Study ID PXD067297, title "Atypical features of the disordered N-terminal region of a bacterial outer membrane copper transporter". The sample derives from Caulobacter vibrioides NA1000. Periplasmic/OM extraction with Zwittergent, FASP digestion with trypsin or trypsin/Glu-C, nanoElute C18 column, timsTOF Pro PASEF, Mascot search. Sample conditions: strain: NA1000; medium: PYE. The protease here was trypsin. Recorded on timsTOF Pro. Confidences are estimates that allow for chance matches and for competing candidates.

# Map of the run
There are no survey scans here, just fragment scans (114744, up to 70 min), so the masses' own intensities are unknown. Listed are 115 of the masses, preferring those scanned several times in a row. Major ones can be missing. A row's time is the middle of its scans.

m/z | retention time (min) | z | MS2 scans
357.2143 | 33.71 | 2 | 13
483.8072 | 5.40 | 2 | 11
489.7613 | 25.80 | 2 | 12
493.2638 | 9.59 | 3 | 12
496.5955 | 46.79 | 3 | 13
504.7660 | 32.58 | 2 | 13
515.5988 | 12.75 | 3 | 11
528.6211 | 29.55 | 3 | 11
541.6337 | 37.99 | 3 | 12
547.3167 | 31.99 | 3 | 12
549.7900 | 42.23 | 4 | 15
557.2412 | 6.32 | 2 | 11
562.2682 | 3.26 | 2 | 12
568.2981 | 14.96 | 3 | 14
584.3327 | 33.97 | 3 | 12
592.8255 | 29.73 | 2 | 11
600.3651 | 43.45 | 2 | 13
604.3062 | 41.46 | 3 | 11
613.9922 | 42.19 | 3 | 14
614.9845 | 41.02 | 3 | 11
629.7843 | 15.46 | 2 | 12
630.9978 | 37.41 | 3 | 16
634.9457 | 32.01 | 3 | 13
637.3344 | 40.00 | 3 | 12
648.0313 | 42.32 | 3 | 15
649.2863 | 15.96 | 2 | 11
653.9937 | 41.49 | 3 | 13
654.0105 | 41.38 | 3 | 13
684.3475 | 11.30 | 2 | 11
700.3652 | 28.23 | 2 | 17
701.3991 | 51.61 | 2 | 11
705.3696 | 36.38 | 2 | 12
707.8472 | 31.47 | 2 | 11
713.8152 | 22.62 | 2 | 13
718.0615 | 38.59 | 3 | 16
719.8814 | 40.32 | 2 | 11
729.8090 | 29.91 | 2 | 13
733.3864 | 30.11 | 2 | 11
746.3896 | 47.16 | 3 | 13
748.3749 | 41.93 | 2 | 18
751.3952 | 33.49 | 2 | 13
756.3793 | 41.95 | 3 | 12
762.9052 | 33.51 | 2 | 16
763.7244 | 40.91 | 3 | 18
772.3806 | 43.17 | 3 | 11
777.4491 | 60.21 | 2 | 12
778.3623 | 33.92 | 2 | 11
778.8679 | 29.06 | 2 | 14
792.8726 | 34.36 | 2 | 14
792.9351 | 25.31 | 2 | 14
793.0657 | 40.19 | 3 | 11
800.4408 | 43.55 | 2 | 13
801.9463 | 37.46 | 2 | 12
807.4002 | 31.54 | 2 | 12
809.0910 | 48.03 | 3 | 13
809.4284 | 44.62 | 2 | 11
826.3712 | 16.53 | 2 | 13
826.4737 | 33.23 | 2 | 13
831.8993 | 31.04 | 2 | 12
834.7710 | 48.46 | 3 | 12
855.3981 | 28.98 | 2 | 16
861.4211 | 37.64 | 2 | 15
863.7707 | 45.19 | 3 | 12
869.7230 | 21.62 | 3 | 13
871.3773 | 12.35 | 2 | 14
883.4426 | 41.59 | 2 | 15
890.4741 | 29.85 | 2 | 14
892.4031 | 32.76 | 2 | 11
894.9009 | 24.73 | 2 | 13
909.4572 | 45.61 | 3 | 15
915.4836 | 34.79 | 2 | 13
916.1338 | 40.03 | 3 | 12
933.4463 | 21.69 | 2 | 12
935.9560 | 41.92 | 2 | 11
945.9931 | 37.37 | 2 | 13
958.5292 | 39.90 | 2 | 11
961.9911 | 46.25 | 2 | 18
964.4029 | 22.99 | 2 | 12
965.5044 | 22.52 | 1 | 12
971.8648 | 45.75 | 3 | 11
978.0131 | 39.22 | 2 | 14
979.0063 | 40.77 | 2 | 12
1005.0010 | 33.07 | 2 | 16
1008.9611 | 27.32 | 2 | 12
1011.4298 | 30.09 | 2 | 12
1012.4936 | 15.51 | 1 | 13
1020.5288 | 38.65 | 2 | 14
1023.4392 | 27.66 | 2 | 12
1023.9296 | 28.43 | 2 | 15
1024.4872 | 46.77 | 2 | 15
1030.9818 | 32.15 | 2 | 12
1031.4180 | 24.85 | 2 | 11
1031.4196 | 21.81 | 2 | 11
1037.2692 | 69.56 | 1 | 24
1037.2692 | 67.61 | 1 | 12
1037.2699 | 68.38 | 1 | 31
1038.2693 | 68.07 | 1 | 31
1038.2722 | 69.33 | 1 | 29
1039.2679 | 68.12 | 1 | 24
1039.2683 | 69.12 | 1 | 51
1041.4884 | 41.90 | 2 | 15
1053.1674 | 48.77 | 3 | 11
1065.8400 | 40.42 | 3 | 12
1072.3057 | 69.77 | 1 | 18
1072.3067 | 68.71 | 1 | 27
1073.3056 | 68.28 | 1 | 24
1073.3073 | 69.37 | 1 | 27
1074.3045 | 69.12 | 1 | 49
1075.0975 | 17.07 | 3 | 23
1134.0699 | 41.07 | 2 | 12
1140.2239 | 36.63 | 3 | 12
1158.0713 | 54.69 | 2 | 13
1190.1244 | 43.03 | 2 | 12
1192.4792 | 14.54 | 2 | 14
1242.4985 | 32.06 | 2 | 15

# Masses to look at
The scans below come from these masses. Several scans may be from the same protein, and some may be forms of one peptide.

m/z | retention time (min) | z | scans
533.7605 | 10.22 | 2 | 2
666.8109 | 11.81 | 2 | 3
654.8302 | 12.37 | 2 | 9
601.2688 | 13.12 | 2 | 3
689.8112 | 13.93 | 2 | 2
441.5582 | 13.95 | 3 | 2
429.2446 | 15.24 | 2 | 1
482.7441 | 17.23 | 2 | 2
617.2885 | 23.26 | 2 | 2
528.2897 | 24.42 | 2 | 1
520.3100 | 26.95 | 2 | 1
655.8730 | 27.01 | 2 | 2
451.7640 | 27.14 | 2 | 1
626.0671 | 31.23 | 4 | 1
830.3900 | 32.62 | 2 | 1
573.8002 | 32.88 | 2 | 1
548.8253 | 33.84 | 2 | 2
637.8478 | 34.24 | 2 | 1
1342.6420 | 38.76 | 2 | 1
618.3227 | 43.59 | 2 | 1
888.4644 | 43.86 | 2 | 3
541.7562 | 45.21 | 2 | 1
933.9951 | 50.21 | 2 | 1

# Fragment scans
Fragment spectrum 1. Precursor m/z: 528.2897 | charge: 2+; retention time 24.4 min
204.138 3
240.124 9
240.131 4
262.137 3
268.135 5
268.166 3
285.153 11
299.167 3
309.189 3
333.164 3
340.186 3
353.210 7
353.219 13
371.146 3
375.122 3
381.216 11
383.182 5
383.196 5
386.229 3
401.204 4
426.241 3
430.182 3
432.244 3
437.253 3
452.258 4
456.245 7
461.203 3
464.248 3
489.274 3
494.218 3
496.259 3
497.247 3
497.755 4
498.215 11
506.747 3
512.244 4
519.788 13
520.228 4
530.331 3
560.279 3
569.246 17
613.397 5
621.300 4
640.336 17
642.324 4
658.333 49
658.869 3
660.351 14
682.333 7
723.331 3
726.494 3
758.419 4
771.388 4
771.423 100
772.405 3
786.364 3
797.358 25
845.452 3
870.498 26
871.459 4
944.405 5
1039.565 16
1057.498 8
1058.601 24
Peaks accounted for: [(262.14, "y2"), (268.14, "b3-NH3"), (268.17, "PVA internal"), (285.15, "b3"), (340.19, "LEP internal"), (381.22, "b4-NH3"), (432.24, "y4"), (456.25, "NVLE internal"), (640.34, "y6-H2O"), (658.33, "y6"), (771.42, "y7"), (870.50, "y8")]
Call: ANVLEPVADK
Est. probability: 99%
Close rivals: none
Source protein: Chemotaxis protein methyltransferase (CCNA_00444, A0A0H3C6W0)

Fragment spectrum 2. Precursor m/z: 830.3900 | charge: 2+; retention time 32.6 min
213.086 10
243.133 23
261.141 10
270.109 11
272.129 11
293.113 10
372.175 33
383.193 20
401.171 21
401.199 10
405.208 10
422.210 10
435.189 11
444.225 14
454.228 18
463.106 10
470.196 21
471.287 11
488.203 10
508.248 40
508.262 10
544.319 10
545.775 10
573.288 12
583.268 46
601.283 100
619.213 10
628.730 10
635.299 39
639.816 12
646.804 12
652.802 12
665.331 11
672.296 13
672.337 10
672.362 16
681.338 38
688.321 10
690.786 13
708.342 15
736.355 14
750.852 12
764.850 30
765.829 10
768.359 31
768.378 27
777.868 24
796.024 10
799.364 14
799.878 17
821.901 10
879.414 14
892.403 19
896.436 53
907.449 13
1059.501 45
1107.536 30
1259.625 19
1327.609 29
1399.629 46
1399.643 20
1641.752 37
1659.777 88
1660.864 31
Peaks accounted for: [(243.13, "y2-H2O"), (261.14, "y2"), (272.13, "b3"), (293.11, "YE internal"), (372.18, "y3-H2O"), (401.17, "b4"), (470.20, "b5-H2O"), (488.20, "b5"), (573.29, "a6"), (583.27, "b6-H2O"), (601.28, "b6"), (681.34, "y5"), (764.85, "b13(2+)"), (768.38, "y6"), (879.41, "y7-NH3"), (892.40, "b8"), (896.44, "y7"), (1059.50, "y8"), (1107.54, "b10"), (1259.63, "y10"), (1399.64, "b12"), (1659.78, "parent")]
Call: AEAESLYQSKYEEL
Est. probability: 99%
Close rivals: none
Source protein: Keratin, type II cytoskeletal 1 (KRT1, P04264, Homo sapiens) (or a close relative), a common contaminant

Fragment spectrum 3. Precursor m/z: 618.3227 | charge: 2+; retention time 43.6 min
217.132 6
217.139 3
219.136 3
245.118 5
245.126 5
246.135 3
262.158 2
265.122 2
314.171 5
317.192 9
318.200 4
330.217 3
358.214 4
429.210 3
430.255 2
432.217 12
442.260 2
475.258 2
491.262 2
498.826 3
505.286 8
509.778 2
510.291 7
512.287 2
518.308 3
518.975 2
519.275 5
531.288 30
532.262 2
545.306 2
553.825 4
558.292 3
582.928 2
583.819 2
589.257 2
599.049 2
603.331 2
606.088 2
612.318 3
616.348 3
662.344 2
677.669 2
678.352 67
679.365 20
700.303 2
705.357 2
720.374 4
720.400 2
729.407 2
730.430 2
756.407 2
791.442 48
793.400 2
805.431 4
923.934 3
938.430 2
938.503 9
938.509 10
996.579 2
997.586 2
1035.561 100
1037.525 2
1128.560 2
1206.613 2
Peaks accounted for: [(217.13, "PF-CO internal"), (245.13, "PF internal"), (317.19, "y3"), (358.21, "PFI internal"), (432.22, "y4"), (475.26, "IFVD internal"), (509.78, "y9-NH3(2+)"), (531.29, "y5"), (558.29, "b5"), (678.35, "y6"), (705.36, "b6"), (791.44, "y7"), (938.51, "y8"), (1035.56, "y9")]
Call: AEPFIFVDAAR
Est. probability: 99%
Close rivals: none
Source protein: Heme:hemopexin-binding protein (CCNA_00639, A0A0H3C583)

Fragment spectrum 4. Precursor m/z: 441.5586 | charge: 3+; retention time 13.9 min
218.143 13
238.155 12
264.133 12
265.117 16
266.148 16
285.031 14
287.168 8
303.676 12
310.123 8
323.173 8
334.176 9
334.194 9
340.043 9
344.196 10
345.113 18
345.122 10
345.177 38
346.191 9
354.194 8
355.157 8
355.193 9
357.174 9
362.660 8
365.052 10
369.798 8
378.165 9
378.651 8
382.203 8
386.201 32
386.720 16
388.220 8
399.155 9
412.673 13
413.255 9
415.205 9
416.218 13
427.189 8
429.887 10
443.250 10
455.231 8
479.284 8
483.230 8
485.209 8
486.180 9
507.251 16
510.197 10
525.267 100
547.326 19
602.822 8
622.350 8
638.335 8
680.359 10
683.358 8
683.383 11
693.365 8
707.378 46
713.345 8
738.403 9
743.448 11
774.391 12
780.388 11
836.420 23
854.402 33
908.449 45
Peaks accounted for: [(287.17, "b3"), (344.20, "y3-H2O"), (345.18, "y3-NH3"), (354.19, "y6(2+)"), (388.22, "a4"), (399.16, "EAES[Dehydrated] internal"), (416.22, "b4"), (507.25, "y4-H2O"), (525.27, "y4"), (707.38, "y6"), (780.39, "b8-H2O"), (836.42, "y7")]
Call: SKAEAES[Dehydrated]LYQSK
Est. probability: 35%
Close rivals: none
Source protein: Keratin, type II cytoskeletal 1 (KRT1, P04264, Homo sapiens) (or a close relative), a common contaminant, if the peptide is right

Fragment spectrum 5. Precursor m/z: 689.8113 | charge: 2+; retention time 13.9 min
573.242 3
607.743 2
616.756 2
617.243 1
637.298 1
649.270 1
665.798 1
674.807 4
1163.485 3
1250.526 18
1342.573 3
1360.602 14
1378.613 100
Peaks accounted for: [(573.24, "b10(2+)"), (607.74, "b11-H2O(2+)"), (616.76, "b11(2+)"), (637.30, "y11-H2O(2+)"), (1163.49, "y10"), (1378.61, "parent")]
Call: SKAEAESLYQSK plus a calcium ion in place of two protons (+37.947 Da), site not determined
Est. probability: 40%
Close rivals: none
Source protein: Keratin, type II cytoskeletal 1 (KRT1, P04264, Homo sapiens) (or a close relative), a common contaminant, if the peptide is right

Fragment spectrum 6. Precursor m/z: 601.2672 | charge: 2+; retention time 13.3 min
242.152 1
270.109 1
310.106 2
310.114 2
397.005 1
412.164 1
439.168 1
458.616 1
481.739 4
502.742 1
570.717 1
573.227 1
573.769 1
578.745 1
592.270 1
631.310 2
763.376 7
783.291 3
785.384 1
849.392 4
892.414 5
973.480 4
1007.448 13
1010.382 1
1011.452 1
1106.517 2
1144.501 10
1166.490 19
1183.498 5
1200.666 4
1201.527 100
Peaks accounted for: [(310.11, "b3"), (763.38, "y6"), (783.29, "b7"), (892.41, "y7"), (1007.45, "y8"), (1010.38, "b9-NH3"), (1144.50, "y9"), (1201.53, "parent")]
Call: GHDESQEMLR
Est. probability: 99%
Close rivals: none
Source protein: Chemotaxis protein methyltransferase (CCNA_00444, A0A0H3C6W0)

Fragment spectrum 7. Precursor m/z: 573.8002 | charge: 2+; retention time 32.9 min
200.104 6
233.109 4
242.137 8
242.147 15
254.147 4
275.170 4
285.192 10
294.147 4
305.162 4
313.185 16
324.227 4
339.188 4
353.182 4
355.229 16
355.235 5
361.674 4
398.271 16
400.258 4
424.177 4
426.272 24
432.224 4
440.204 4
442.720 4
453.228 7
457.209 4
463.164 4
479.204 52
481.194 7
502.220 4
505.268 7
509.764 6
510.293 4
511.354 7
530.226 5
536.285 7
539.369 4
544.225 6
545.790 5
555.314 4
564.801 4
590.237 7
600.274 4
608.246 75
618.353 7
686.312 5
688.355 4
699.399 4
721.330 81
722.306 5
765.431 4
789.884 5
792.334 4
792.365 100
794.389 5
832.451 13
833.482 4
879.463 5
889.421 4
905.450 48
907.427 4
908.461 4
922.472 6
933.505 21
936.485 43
Peaks accounted for: [(242.15, "b3"), (355.24, "b4"), (426.27, "b5"), (453.23, "y8(2+)"), (479.20, "y4"), (509.76, "y9(2+)"), (536.29, "y10-H2O(2+)"), (564.80, "parent-H2O(2+)"), (590.24, "y5-H2O"), (608.25, "y5"), (721.33, "y6"), (792.37, "y7"), (905.45, "y8")]
Call: GALLALEGSC[Carbamidomethyl]R
Est. probability: 99%
Close rivals: none
Source protein: Porphobilinogen deaminase (hemC, B8GXG1)

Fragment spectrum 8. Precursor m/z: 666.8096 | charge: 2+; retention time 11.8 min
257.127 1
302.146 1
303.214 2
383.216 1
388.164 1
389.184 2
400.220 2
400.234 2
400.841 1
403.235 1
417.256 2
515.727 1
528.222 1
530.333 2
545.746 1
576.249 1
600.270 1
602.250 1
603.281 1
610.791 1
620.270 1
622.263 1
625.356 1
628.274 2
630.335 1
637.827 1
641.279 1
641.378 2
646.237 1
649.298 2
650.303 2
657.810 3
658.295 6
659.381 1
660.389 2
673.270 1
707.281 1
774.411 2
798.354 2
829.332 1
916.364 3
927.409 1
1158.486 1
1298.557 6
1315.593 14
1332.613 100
Peaks accounted for: [(303.21, "y2"), (389.18, "b3-NH3"), (400.23, "y3-NH3"), (417.26, "y3"), (530.33, "y4"), (545.75, "y8(2+)"), (641.38, "y5-H2O"), (657.81, "parent-H2O(2+)"), (658.30, "parent-NH3(2+)"), (659.38, "y5"), (774.41, "y6"), (916.36, "b7"), (927.41, "y7"), (1158.49, "b9"), (1332.61, "parent")]
Call: NKYEDEINKR with an aluminium ion in place of three protons (+23.958 Da) (unlocalised)
Est. probability: 75%
Close rivals: none
Source protein: Keratin, type II cytoskeletal 1 (KRT1, P04264, Homo sapiens) (or a close relative), a common contaminant, if the peptide is right

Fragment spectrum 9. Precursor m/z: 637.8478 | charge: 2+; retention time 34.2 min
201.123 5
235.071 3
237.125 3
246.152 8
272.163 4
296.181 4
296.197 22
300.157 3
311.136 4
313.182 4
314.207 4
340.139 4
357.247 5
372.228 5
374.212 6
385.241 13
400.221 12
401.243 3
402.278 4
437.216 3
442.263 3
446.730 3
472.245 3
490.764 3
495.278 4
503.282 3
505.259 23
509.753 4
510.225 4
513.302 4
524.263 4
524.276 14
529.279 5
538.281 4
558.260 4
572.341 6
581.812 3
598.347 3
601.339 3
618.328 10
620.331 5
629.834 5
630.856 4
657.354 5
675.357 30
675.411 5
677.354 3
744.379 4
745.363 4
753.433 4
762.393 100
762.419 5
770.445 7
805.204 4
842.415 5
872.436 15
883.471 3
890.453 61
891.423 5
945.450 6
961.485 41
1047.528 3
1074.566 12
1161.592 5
Peaks accounted for: [(201.12, "b2"), (246.15, "y2"), (296.20, "b3-H2O"), (314.21, "b3"), (357.25, "a4"), (374.21, "y3"), (385.24, "b4"), (437.22, "y8-NH3(2+)"), (472.25, "y9-H2O(2+)"), (505.26, "y4"), (513.30, "b5"), (529.28, "y10-NH3(2+)"), (618.33, "y5"), (657.35, "b7"), (675.36, "y6"), (744.38, "y7-H2O"), (745.36, "y7-NH3"), (762.39, "y7"), (770.45, "b8"), (872.44, "y8-H2O"), (883.47, "b9-H2O"), (890.45, "y8"), (961.49, "y9"), (1074.57, "y10"), (1161.59, "y11")]
Call: LSLAQSGLMQAR
Est. probability: 99%
Close rivals: none
Source protein: Porphobilinogen deaminase (hemC, B8GXG1)

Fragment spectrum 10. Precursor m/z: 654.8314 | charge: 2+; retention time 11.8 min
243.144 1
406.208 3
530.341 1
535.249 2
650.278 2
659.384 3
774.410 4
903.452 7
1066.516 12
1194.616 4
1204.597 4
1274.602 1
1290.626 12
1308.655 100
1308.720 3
Peaks accounted for: [(243.14, "b2"), (406.21, "b3"), (530.34, "y4"), (535.25, "b4"), (650.28, "b5"), (659.38, "y5"), (774.41, "y6"), (903.45, "y7"), (1066.52, "y8"), (1194.62, "y9"), (1308.66, "parent")]
Call: NKYEDEINKR
Est. probability: 99%
Close rivals: none
Source protein: Keratin, type II cytoskeletal 1 (KRT1, P04264, Homo sapiens) (or a close relative), a common contaminant

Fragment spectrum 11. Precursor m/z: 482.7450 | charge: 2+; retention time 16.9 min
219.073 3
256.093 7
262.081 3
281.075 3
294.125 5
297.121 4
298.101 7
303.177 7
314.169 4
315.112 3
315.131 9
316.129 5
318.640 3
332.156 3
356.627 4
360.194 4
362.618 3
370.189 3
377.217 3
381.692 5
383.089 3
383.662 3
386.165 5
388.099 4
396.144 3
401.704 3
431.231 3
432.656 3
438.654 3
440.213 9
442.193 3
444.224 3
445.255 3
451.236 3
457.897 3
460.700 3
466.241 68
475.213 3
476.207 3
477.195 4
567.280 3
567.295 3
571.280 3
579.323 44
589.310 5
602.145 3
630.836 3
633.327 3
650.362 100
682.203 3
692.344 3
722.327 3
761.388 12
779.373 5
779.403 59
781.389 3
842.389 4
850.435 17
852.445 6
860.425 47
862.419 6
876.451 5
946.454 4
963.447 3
Peaks accounted for: [(297.12, "b3-H2O"), (298.10, "b3-NH3"), (303.18, "y3"), (314.17, "EAI internal"), (315.13, "b3"), (381.69, "y7-NH3(2+)"), (386.17, "b4"), (466.24, "y4"), (579.32, "y5"), (633.33, "y6-NH3"), (650.36, "y6"), (761.39, "y7-H2O"), (779.40, "y7"), (850.44, "y8")]
Call: NAEAIYAGR
Est. probability: 99%
Close rivals: none
Source protein: Heme:hemopexin-binding protein (CCNA_00639, A0A0H3C583)

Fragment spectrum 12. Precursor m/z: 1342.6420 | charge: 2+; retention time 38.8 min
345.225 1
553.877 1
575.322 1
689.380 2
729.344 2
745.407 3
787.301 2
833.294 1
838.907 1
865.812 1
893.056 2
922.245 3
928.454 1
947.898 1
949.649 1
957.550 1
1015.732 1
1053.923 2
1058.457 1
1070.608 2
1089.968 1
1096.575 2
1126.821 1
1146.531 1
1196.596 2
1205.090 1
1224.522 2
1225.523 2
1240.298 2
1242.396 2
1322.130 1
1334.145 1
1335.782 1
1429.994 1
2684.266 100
Peaks accounted for: [(345.23, "y3"), (745.41, "y7"), (957.55, "y9"), (1224.52, "b12"), (1225.52, "b12 iso1"), (1334.15, "parent-NH3(2+)"), (2684.27, "parent")]
Call: FEGQDTGSSLTTPDQYVIGNQTIGR
Est. probability: 60%
Close rivals: none
Source protein: Heme:hemopexin-binding protein (CCNA_00639, A0A0H3C583), if the peptide is right

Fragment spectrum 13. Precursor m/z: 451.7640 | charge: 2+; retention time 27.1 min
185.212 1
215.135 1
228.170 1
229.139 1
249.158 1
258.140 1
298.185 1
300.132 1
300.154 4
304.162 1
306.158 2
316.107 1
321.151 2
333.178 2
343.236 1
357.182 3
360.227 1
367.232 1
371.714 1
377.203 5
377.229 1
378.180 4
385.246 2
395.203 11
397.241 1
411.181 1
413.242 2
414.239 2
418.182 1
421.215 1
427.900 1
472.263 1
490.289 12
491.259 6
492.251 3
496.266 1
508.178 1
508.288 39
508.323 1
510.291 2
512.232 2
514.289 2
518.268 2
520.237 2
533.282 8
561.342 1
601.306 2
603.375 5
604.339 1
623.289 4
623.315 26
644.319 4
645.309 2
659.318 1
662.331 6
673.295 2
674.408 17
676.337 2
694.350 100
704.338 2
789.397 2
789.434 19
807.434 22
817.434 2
Peaks accounted for: [(258.14, "y2-H2O"), (300.15, "b3"), (377.20, "y3"), (385.25, "a4"), (413.24, "b4"), (490.29, "y4"), (508.32, "b5-H2O"), (603.38, "y5"), (674.41, "y6"), (789.43, "y7")]
Call: LDAILTEK
Est. probability: 99%
Close rivals: none
Source protein: 5-formyltetrahydrofolate cyclo-ligase (CCNA_03354, A0A0H3CBD3)

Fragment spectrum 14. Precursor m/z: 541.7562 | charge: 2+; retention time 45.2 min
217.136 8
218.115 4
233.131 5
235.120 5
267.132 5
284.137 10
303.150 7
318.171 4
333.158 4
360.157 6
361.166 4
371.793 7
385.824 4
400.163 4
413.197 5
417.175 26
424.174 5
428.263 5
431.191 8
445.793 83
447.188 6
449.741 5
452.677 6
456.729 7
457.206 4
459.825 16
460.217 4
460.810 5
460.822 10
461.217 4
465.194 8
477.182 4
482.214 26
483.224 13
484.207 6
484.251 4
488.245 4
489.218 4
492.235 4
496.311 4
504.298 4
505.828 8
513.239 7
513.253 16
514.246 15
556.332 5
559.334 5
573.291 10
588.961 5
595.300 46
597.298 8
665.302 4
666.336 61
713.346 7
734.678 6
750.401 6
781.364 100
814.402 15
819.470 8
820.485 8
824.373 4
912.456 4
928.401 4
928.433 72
Peaks accounted for: [(284.14, "b3-H2O"), (360.16, "PFD internal"), (417.18, "b4"), (431.19, "PFDA internal"), (465.19, "y3-NH3"), (482.21, "y3"), (595.30, "y4"), (666.34, "y5"), (781.36, "y6"), (928.43, "y7")]
Call: GPFDAIFC[Carbamidomethyl]R
Est. probability: 99%
Close rivals: none
Source protein: Chemotaxis protein methyltransferase (CCNA_00444, A0A0H3C6W0)

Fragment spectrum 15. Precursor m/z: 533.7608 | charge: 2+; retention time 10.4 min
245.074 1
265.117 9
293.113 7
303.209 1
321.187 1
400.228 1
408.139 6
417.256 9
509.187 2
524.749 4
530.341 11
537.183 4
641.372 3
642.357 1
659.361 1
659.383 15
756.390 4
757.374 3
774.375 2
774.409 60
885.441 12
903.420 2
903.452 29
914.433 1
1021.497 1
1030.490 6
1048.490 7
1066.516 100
Compared with scan 10, this peptide measures about 242.14 Da lighter. Recurring here: scan 10's y4, y5, y6 and y7. Moved by the same mass: scan 10's b4 to 293.11 (b2 here), b5 to 408.14 (b3 here).
Peaks accounted for: [(265.12, "a2"), (293.11, "b2"), (321.19, "y5-H2O(2+)"), (400.23, "y3-NH3"), (408.14, "b3"), (417.26, "y3"), (509.19, "a4"), (530.34, "y4"), (537.18, "b4"), (641.37, "y5-H2O"), (642.36, "y5-NH3"), (659.38, "y5"), (774.41, "y6"), (885.44, "y7-H2O"), (903.45, "y7"), (1066.52, "parent")]
Call: YEDEINKR
Est. probability: 99%
Close rivals: none
Source protein: Keratin, type II cytoskeletal 1 (KRT1, P04264, Homo sapiens) (or a close relative), a common contaminant

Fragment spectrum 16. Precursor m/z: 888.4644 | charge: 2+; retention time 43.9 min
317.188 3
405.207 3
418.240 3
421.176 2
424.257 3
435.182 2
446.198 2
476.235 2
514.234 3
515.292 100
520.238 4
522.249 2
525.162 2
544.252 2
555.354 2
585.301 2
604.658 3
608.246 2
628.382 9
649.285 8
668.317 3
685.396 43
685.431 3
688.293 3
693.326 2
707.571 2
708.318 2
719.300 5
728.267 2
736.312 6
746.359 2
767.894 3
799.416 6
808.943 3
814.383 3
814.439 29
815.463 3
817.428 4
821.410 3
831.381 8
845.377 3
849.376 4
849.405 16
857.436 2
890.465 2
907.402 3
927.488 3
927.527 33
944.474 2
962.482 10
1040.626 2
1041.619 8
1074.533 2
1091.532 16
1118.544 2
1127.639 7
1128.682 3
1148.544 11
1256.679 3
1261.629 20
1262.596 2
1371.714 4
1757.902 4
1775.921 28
Peaks accounted for: [(317.19, "y3"), (405.21, "b4"), (418.24, "y4"), (515.29, "y5"), (520.24, "b5"), (628.38, "y6"), (649.29, "b6"), (685.40, "y7"), (708.32, "a7"), (736.31, "b7"), (767.89, "y14(2+)"), (814.44, "y8"), (817.43, "y15(2+)"), (831.38, "b8-H2O"), (849.41, "b8"), (927.53, "y9"), (944.47, "b9-H2O"), (962.48, "b9"), (1040.63, "y10"), (1091.53, "b10"), (1127.64, "y11"), (1148.54, "b11"), (1256.68, "y12"), (1261.63, "b12"), (1371.71, "y13"), (1775.92, "parent")]
Call: AAVYDESLLEGIPTAAR
Est. probability: 99%
Close rivals: none
Source protein: Chemotaxis protein methyltransferase (CCNA_00444, A0A0H3C6W0)

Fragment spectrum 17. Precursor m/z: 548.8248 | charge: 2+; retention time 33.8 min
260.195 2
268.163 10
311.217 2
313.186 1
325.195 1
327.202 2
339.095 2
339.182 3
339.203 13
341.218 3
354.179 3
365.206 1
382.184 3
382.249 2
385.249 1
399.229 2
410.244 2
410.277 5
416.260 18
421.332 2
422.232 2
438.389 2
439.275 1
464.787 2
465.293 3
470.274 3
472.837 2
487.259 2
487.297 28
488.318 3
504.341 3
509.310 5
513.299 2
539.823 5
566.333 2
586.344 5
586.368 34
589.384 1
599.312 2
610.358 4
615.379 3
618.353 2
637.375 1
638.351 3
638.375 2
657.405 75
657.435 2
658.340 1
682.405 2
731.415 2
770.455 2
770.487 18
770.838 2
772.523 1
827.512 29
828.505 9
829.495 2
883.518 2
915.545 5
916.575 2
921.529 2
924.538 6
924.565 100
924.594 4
Peaks accounted for: [(268.16, "PGL internal"), (313.19, "AGAL internal"), (339.20, "PGLA internal"), (341.22, "GLAV internal"), (399.23, "y4-NH3"), (416.26, "y4"), (470.27, "y5-NH3"), (487.30, "y5"), (509.31, "PGLAVA internal"), (539.82, "parent-H2O(2+)"), (586.37, "y6"), (610.36, "b7"), (657.41, "y7"), (770.49, "y8"), (827.51, "y9"), (924.57, "y10")]
Call: ATPGLAVAGALR
Est. probability: 99%
Close rivals: none
Source protein: Heme:hemopexin-binding protein (CCNA_00639, A0A0H3C583)

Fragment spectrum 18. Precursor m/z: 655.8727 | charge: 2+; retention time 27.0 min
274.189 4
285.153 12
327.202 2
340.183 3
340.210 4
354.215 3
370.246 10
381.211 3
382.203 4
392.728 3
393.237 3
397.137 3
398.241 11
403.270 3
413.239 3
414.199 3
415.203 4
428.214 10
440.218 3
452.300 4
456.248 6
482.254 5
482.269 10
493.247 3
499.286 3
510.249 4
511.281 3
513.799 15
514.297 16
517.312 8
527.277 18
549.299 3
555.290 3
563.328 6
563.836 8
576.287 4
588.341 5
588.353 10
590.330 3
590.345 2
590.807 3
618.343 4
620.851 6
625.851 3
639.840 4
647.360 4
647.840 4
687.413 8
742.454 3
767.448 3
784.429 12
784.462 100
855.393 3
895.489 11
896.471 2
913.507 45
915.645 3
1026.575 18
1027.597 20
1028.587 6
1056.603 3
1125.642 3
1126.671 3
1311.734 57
Compared with scan 1, this peptide measures about 255.17 Da heavier. Recurring here: scan 1's b3. Moved by the same mass: scan 1's y2 to 517.31 (y4 here), y4 to 687.41 (y6 here), y6 to 913.51 (y8 here), y7 to 1026.58 (y9 here), y8 to 1125.64 (y10 here).
Peaks accounted for: [(274.19, "y2"), (285.15, "b3"), (327.20, "NVL internal"), (340.18, "LEP internal"), (381.21, "b4-NH3"), (392.73, "y7(2+)"), (398.24, "b4"), (499.29, "y4-H2O"), (510.25, "b5-NH3"), (511.28, "PVADK internal"), (513.80, "y9(2+)"), (514.30, "y9(2+) iso1"), (517.31, "y4"), (527.28, "b5"), (563.33, "y10(2+)"), (588.34, "y5"), (647.36, "parent-NH3(2+)"), (687.41, "y6"), (767.45, "y7-NH3"), (784.46, "y7"), (895.49, "y8-H2O"), (896.47, "y8-NH3"), (913.51, "y8"), (1026.58, "y9"), (1125.64, "y10")]
Call: ANVLEPVADKVR
Est. probability: 99%
Close rivals: none
Source protein: Chemotaxis protein methyltransferase (CCNA_00444, A0A0H3C6W0)

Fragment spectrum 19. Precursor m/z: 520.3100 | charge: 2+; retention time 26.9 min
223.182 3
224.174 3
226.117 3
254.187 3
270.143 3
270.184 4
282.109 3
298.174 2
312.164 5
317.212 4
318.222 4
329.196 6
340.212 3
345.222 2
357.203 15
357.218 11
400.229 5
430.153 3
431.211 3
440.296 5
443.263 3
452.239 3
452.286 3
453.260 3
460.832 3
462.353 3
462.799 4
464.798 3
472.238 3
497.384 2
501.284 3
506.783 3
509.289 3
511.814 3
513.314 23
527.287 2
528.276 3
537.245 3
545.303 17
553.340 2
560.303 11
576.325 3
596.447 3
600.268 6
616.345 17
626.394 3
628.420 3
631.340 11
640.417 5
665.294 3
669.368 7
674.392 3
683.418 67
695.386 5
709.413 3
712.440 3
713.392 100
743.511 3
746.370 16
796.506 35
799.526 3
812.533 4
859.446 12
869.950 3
Peaks accounted for: [(226.12, "b2-H2O"), (312.16, "y3-NH3"), (329.20, "y3"), (357.22, "b3"), (400.23, "y4"), (462.80, "y9(2+)"), (513.31, "y5"), (626.39, "y6"), (683.42, "y7"), (796.51, "y8")]
Call: DKIGLLAPGR
Est. probability: 90%
Close rivals: none
Source protein: 5-formyltetrahydrofolate cyclo-ligase (CCNA_03354, A0A0H3CBD3)

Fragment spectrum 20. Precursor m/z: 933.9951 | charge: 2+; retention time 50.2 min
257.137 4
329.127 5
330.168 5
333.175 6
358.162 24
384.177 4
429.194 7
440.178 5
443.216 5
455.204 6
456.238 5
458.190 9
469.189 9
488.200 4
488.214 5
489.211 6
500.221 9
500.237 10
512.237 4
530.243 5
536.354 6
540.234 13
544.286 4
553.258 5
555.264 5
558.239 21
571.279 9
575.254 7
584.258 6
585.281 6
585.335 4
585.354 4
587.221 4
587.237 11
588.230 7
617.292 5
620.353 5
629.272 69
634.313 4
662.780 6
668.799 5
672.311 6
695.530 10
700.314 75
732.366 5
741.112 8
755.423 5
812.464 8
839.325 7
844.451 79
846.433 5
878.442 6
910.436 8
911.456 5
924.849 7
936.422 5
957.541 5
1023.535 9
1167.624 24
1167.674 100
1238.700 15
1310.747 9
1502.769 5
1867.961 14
Peaks accounted for: [(330.17, "a3"), (358.16, "b3"), (443.22, "EIEA internal"), (469.19, "b4-H2O"), (530.24, "a5"), (540.23, "b5-H2O"), (558.24, "b5"), (617.29, "y6-NH3"), (629.27, "b6"), (634.31, "y6"), (700.31, "b7"), (755.42, "y15(2+)"), (844.45, "y8"), (910.44, "b9"), (957.54, "y9"), (1023.54, "b10"), (1167.67, "y11"), (1238.70, "y12")]
Call: DEIEAAAPLIPIVTSGDR
Est. probability: 90%
Close rivals: none
Source protein: Porphobilinogen deaminase (hemC, B8GXG1)

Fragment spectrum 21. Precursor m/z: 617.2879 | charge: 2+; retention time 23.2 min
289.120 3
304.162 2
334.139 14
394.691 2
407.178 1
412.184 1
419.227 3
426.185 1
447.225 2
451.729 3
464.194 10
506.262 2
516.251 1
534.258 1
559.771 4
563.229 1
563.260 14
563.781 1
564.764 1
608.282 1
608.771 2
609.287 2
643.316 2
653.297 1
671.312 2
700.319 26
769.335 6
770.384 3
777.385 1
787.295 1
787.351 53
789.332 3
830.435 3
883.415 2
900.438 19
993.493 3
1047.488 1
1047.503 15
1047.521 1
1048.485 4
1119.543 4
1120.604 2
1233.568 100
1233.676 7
Peaks accounted for: [(304.16, "y2"), (334.14, "b3"), (419.23, "a4"), (447.23, "b4"), (464.19, "y3"), (506.26, "a5"), (516.25, "b5-H2O"), (534.26, "b5"), (559.77, "y9(2+)"), (563.26, "y4"), (608.28, "parent-H2O(2+)"), (608.77, "parent-NH3(2+)"), (643.32, "a6"), (653.30, "b6-H2O"), (671.31, "b6"), (700.32, "y5"), (769.34, "y6-H2O"), (770.38, "b7"), (787.35, "y6"), (883.42, "y7-NH3"), (900.44, "y7"), (1047.50, "y8"), (1233.57, "parent")]
Call: DAFISHVC[Carbamidomethyl]ER
Est. probability: 99%
Close rivals: none
Source protein: Porphobilinogen deaminase (hemC, B8GXG1)

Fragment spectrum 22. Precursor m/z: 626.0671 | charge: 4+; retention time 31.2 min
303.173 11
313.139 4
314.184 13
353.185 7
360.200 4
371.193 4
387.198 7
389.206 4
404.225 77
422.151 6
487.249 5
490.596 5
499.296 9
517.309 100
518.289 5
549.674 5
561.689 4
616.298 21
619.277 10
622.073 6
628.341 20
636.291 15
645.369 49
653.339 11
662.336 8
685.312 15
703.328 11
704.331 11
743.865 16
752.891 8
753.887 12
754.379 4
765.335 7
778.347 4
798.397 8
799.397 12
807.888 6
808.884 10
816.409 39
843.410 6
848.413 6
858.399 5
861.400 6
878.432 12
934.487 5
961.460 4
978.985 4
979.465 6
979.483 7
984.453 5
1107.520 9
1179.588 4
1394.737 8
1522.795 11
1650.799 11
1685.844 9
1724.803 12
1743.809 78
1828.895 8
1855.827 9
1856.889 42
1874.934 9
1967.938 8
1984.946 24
Peaks accounted for: [(303.17, "y3"), (314.18, "y6-H2O(2+)"), (353.19, "ELQ-H2O internal"), (371.19, "ELQ internal"), (387.20, "y4-NH3"), (404.23, "y4"), (487.25, "b5"), (499.30, "y5-H2O"), (517.31, "y5"), (616.30, "b6"), (628.34, "y6-NH3"), (645.37, "y6"), (685.31, "b7-H2O"), (703.33, "b7"), (752.89, "y13-H2O(2+)"), (798.40, "b8-H2O"), (799.40, "b8-NH3"), (807.89, "b14(2+)"), (816.41, "b8"), (934.49, "y16-H2O(2+)"), (961.46, "b9-H2O"), (979.47, "b9"), (984.45, "b17-NH3(2+)"), (1107.52, "b10"), (1179.59, "y10"), (1394.74, "y12"), (1522.80, "y13"), (1685.84, "y14"), (1743.81, "b15"), (1828.90, "a16"), (1856.89, "b16"), (1967.94, "b17-NH3"), (1984.95, "b17")]
Call: SKAEAESLYQSKYEELQITAGR
Est. probability: 99%
Close rivals: none
Source protein: Keratin, type II cytoskeletal 1 (KRT1, P04264, Homo sapiens) (or a close relative), a common contaminant

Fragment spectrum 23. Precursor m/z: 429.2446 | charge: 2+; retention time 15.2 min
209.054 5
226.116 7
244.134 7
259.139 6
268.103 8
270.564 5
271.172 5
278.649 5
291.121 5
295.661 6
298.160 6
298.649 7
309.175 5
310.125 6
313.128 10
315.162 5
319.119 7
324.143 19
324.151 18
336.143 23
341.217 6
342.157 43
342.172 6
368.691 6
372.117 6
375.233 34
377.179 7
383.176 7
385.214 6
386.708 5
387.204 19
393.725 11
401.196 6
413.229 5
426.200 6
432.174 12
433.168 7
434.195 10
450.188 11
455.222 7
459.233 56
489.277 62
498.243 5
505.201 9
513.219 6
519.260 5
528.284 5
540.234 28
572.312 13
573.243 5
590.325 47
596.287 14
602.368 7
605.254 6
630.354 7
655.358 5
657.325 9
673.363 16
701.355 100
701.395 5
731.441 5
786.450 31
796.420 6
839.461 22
Peaks accounted for: [(259.14, "y2-NH3"), (295.66, "y5(2+)"), (375.23, "y3"), (385.21, "y7-NH3(2+)"), (393.73, "y7(2+)"), (489.28, "y4"), (572.31, "y5-H2O"), (590.33, "y5"), (655.36, "y6-H2O"), (673.36, "y6"), (786.45, "y7")]
Call: ALT[Dehydrated]TNVTR
Est. probability: 75%
Close rivals: ALTT[Dehydrated]NVTR, 10%
These differ only in where the modification sits.
Source protein: Chemotaxis protein methyltransferase (CCNA_00444, A0A0H3C6W0)

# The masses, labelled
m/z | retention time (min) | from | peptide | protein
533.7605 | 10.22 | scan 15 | YEDEINKR | KRT1 of Homo sapiens (or a close relative), a contaminant
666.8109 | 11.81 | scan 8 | NKYEDEINKR, carrying an aluminium ion in place of three protons (+23.958 Da) at an undetermined site (uncertain) | KRT1 of Homo sapiens (or a close relative), a contaminant, if the peptide is right
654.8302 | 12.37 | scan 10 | NKYEDEINKR | KRT1 of Homo sapiens (or a close relative), a contaminant
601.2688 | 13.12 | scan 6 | GHDESQEMLR | Chemotaxis protein methyltransferase (A0A0H3C6W0)
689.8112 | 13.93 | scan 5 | SKAEAESLYQSK with a calcium ion in place of two protons (+37.947 Da); the site is not settled (only a guess) | KRT1 of Homo sapiens (or a close relative), a contaminant, if the peptide is right
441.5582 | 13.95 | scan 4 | SKAEAES[Dehydrated]LYQSK (only a guess) | KRT1 of Homo sapiens (or a close relative), a contaminant, if the peptide is right
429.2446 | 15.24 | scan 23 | ALT[Dehydrated]TNVTR (site uncertain) | Chemotaxis protein methyltransferase (A0A0H3C6W0)
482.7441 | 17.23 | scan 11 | NAEAIYAGR | Heme:hemopexin-binding protein (A0A0H3C583)
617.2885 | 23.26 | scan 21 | DAFISHVC[Carbamidomethyl]ER | hemC
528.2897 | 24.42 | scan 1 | ANVLEPVADK | Chemotaxis protein methyltransferase (A0A0H3C6W0)
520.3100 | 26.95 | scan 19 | DKIGLLAPGR | 5-formyltetrahydrofolate cyclo-ligase (A0A0H3CBD3)
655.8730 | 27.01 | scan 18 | ANVLEPVADKVR | Chemotaxis protein methyltransferase (A0A0H3C6W0)
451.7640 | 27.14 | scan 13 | LDAILTEK | 5-formyltetrahydrofolate cyclo-ligase (A0A0H3CBD3)
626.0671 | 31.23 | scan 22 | SKAEAESLYQSKYEELQITAGR | KRT1 of Homo sapiens (or a close relative), a contaminant
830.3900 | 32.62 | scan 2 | AEAESLYQSKYEEL | KRT1 of Homo sapiens (or a close relative), a contaminant
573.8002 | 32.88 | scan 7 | GALLALEGSC[Carbamidomethyl]R | hemC
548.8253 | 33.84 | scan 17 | ATPGLAVAGALR | Heme:hemopexin-binding protein (A0A0H3C583)
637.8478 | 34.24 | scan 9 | LSLAQSGLMQAR | hemC
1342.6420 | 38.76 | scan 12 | FEGQDTGSSLTTPDQYVIGNQTIGR (uncertain) | Heme:hemopexin-binding protein (A0A0H3C583), if the peptide is right
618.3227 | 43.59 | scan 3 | AEPFIFVDAAR | Heme:hemopexin-binding protein (A0A0H3C583)
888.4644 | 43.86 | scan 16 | AAVYDESLLEGIPTAAR | Chemotaxis protein methyltransferase (A0A0H3C6W0)
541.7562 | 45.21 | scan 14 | GPFDAIFC[Carbamidomethyl]R | Chemotaxis protein methyltransferase (A0A0H3C6W0)
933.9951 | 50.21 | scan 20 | DEIEAAAPLIPIVTSGDR | hemC

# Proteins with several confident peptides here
- Scans 1, 6, 14, 16, 18 and 23: 6 peptides of Chemotaxis protein methyltransferase (CCNA_00444, A0A0H3C6W0). These scans cover residues 78-95, 108-119, 173-189 and 229-237 of its 293 residues.
- Scans 2, 10, 15 and 22: 4 peptides of Keratin, type II cytoskeletal 1 (KRT1, P04264, Homo sapiens), a common contaminant. These scans cover residues 268-277 and 365-386 of its 644 residues. Scans 4, 5 and 8 may belong here too.
- Scans 3, 11 and 17: 3 peptides of Heme:hemopexin-binding protein (CCNA_00639, A0A0H3C583). These scans cover residues 77-85, 156-167 and 449-459 of its 541 residues. Scan 12 may belong here too.
- Scans 7, 9, 20 and 21: 4 peptides of Porphobilinogen deaminase (hemC, B8GXG1). These scans cover residues 16-27, 41-58, 117-126 and 243-253 of its 322 residues.
- Scans 13 and 19: 2 peptides of 5-formyltetrahydrofolate cyclo-ligase (CCNA_03354, A0A0H3CBD3). These scans cover residues 120-129 and 197-204 of its 214 residues.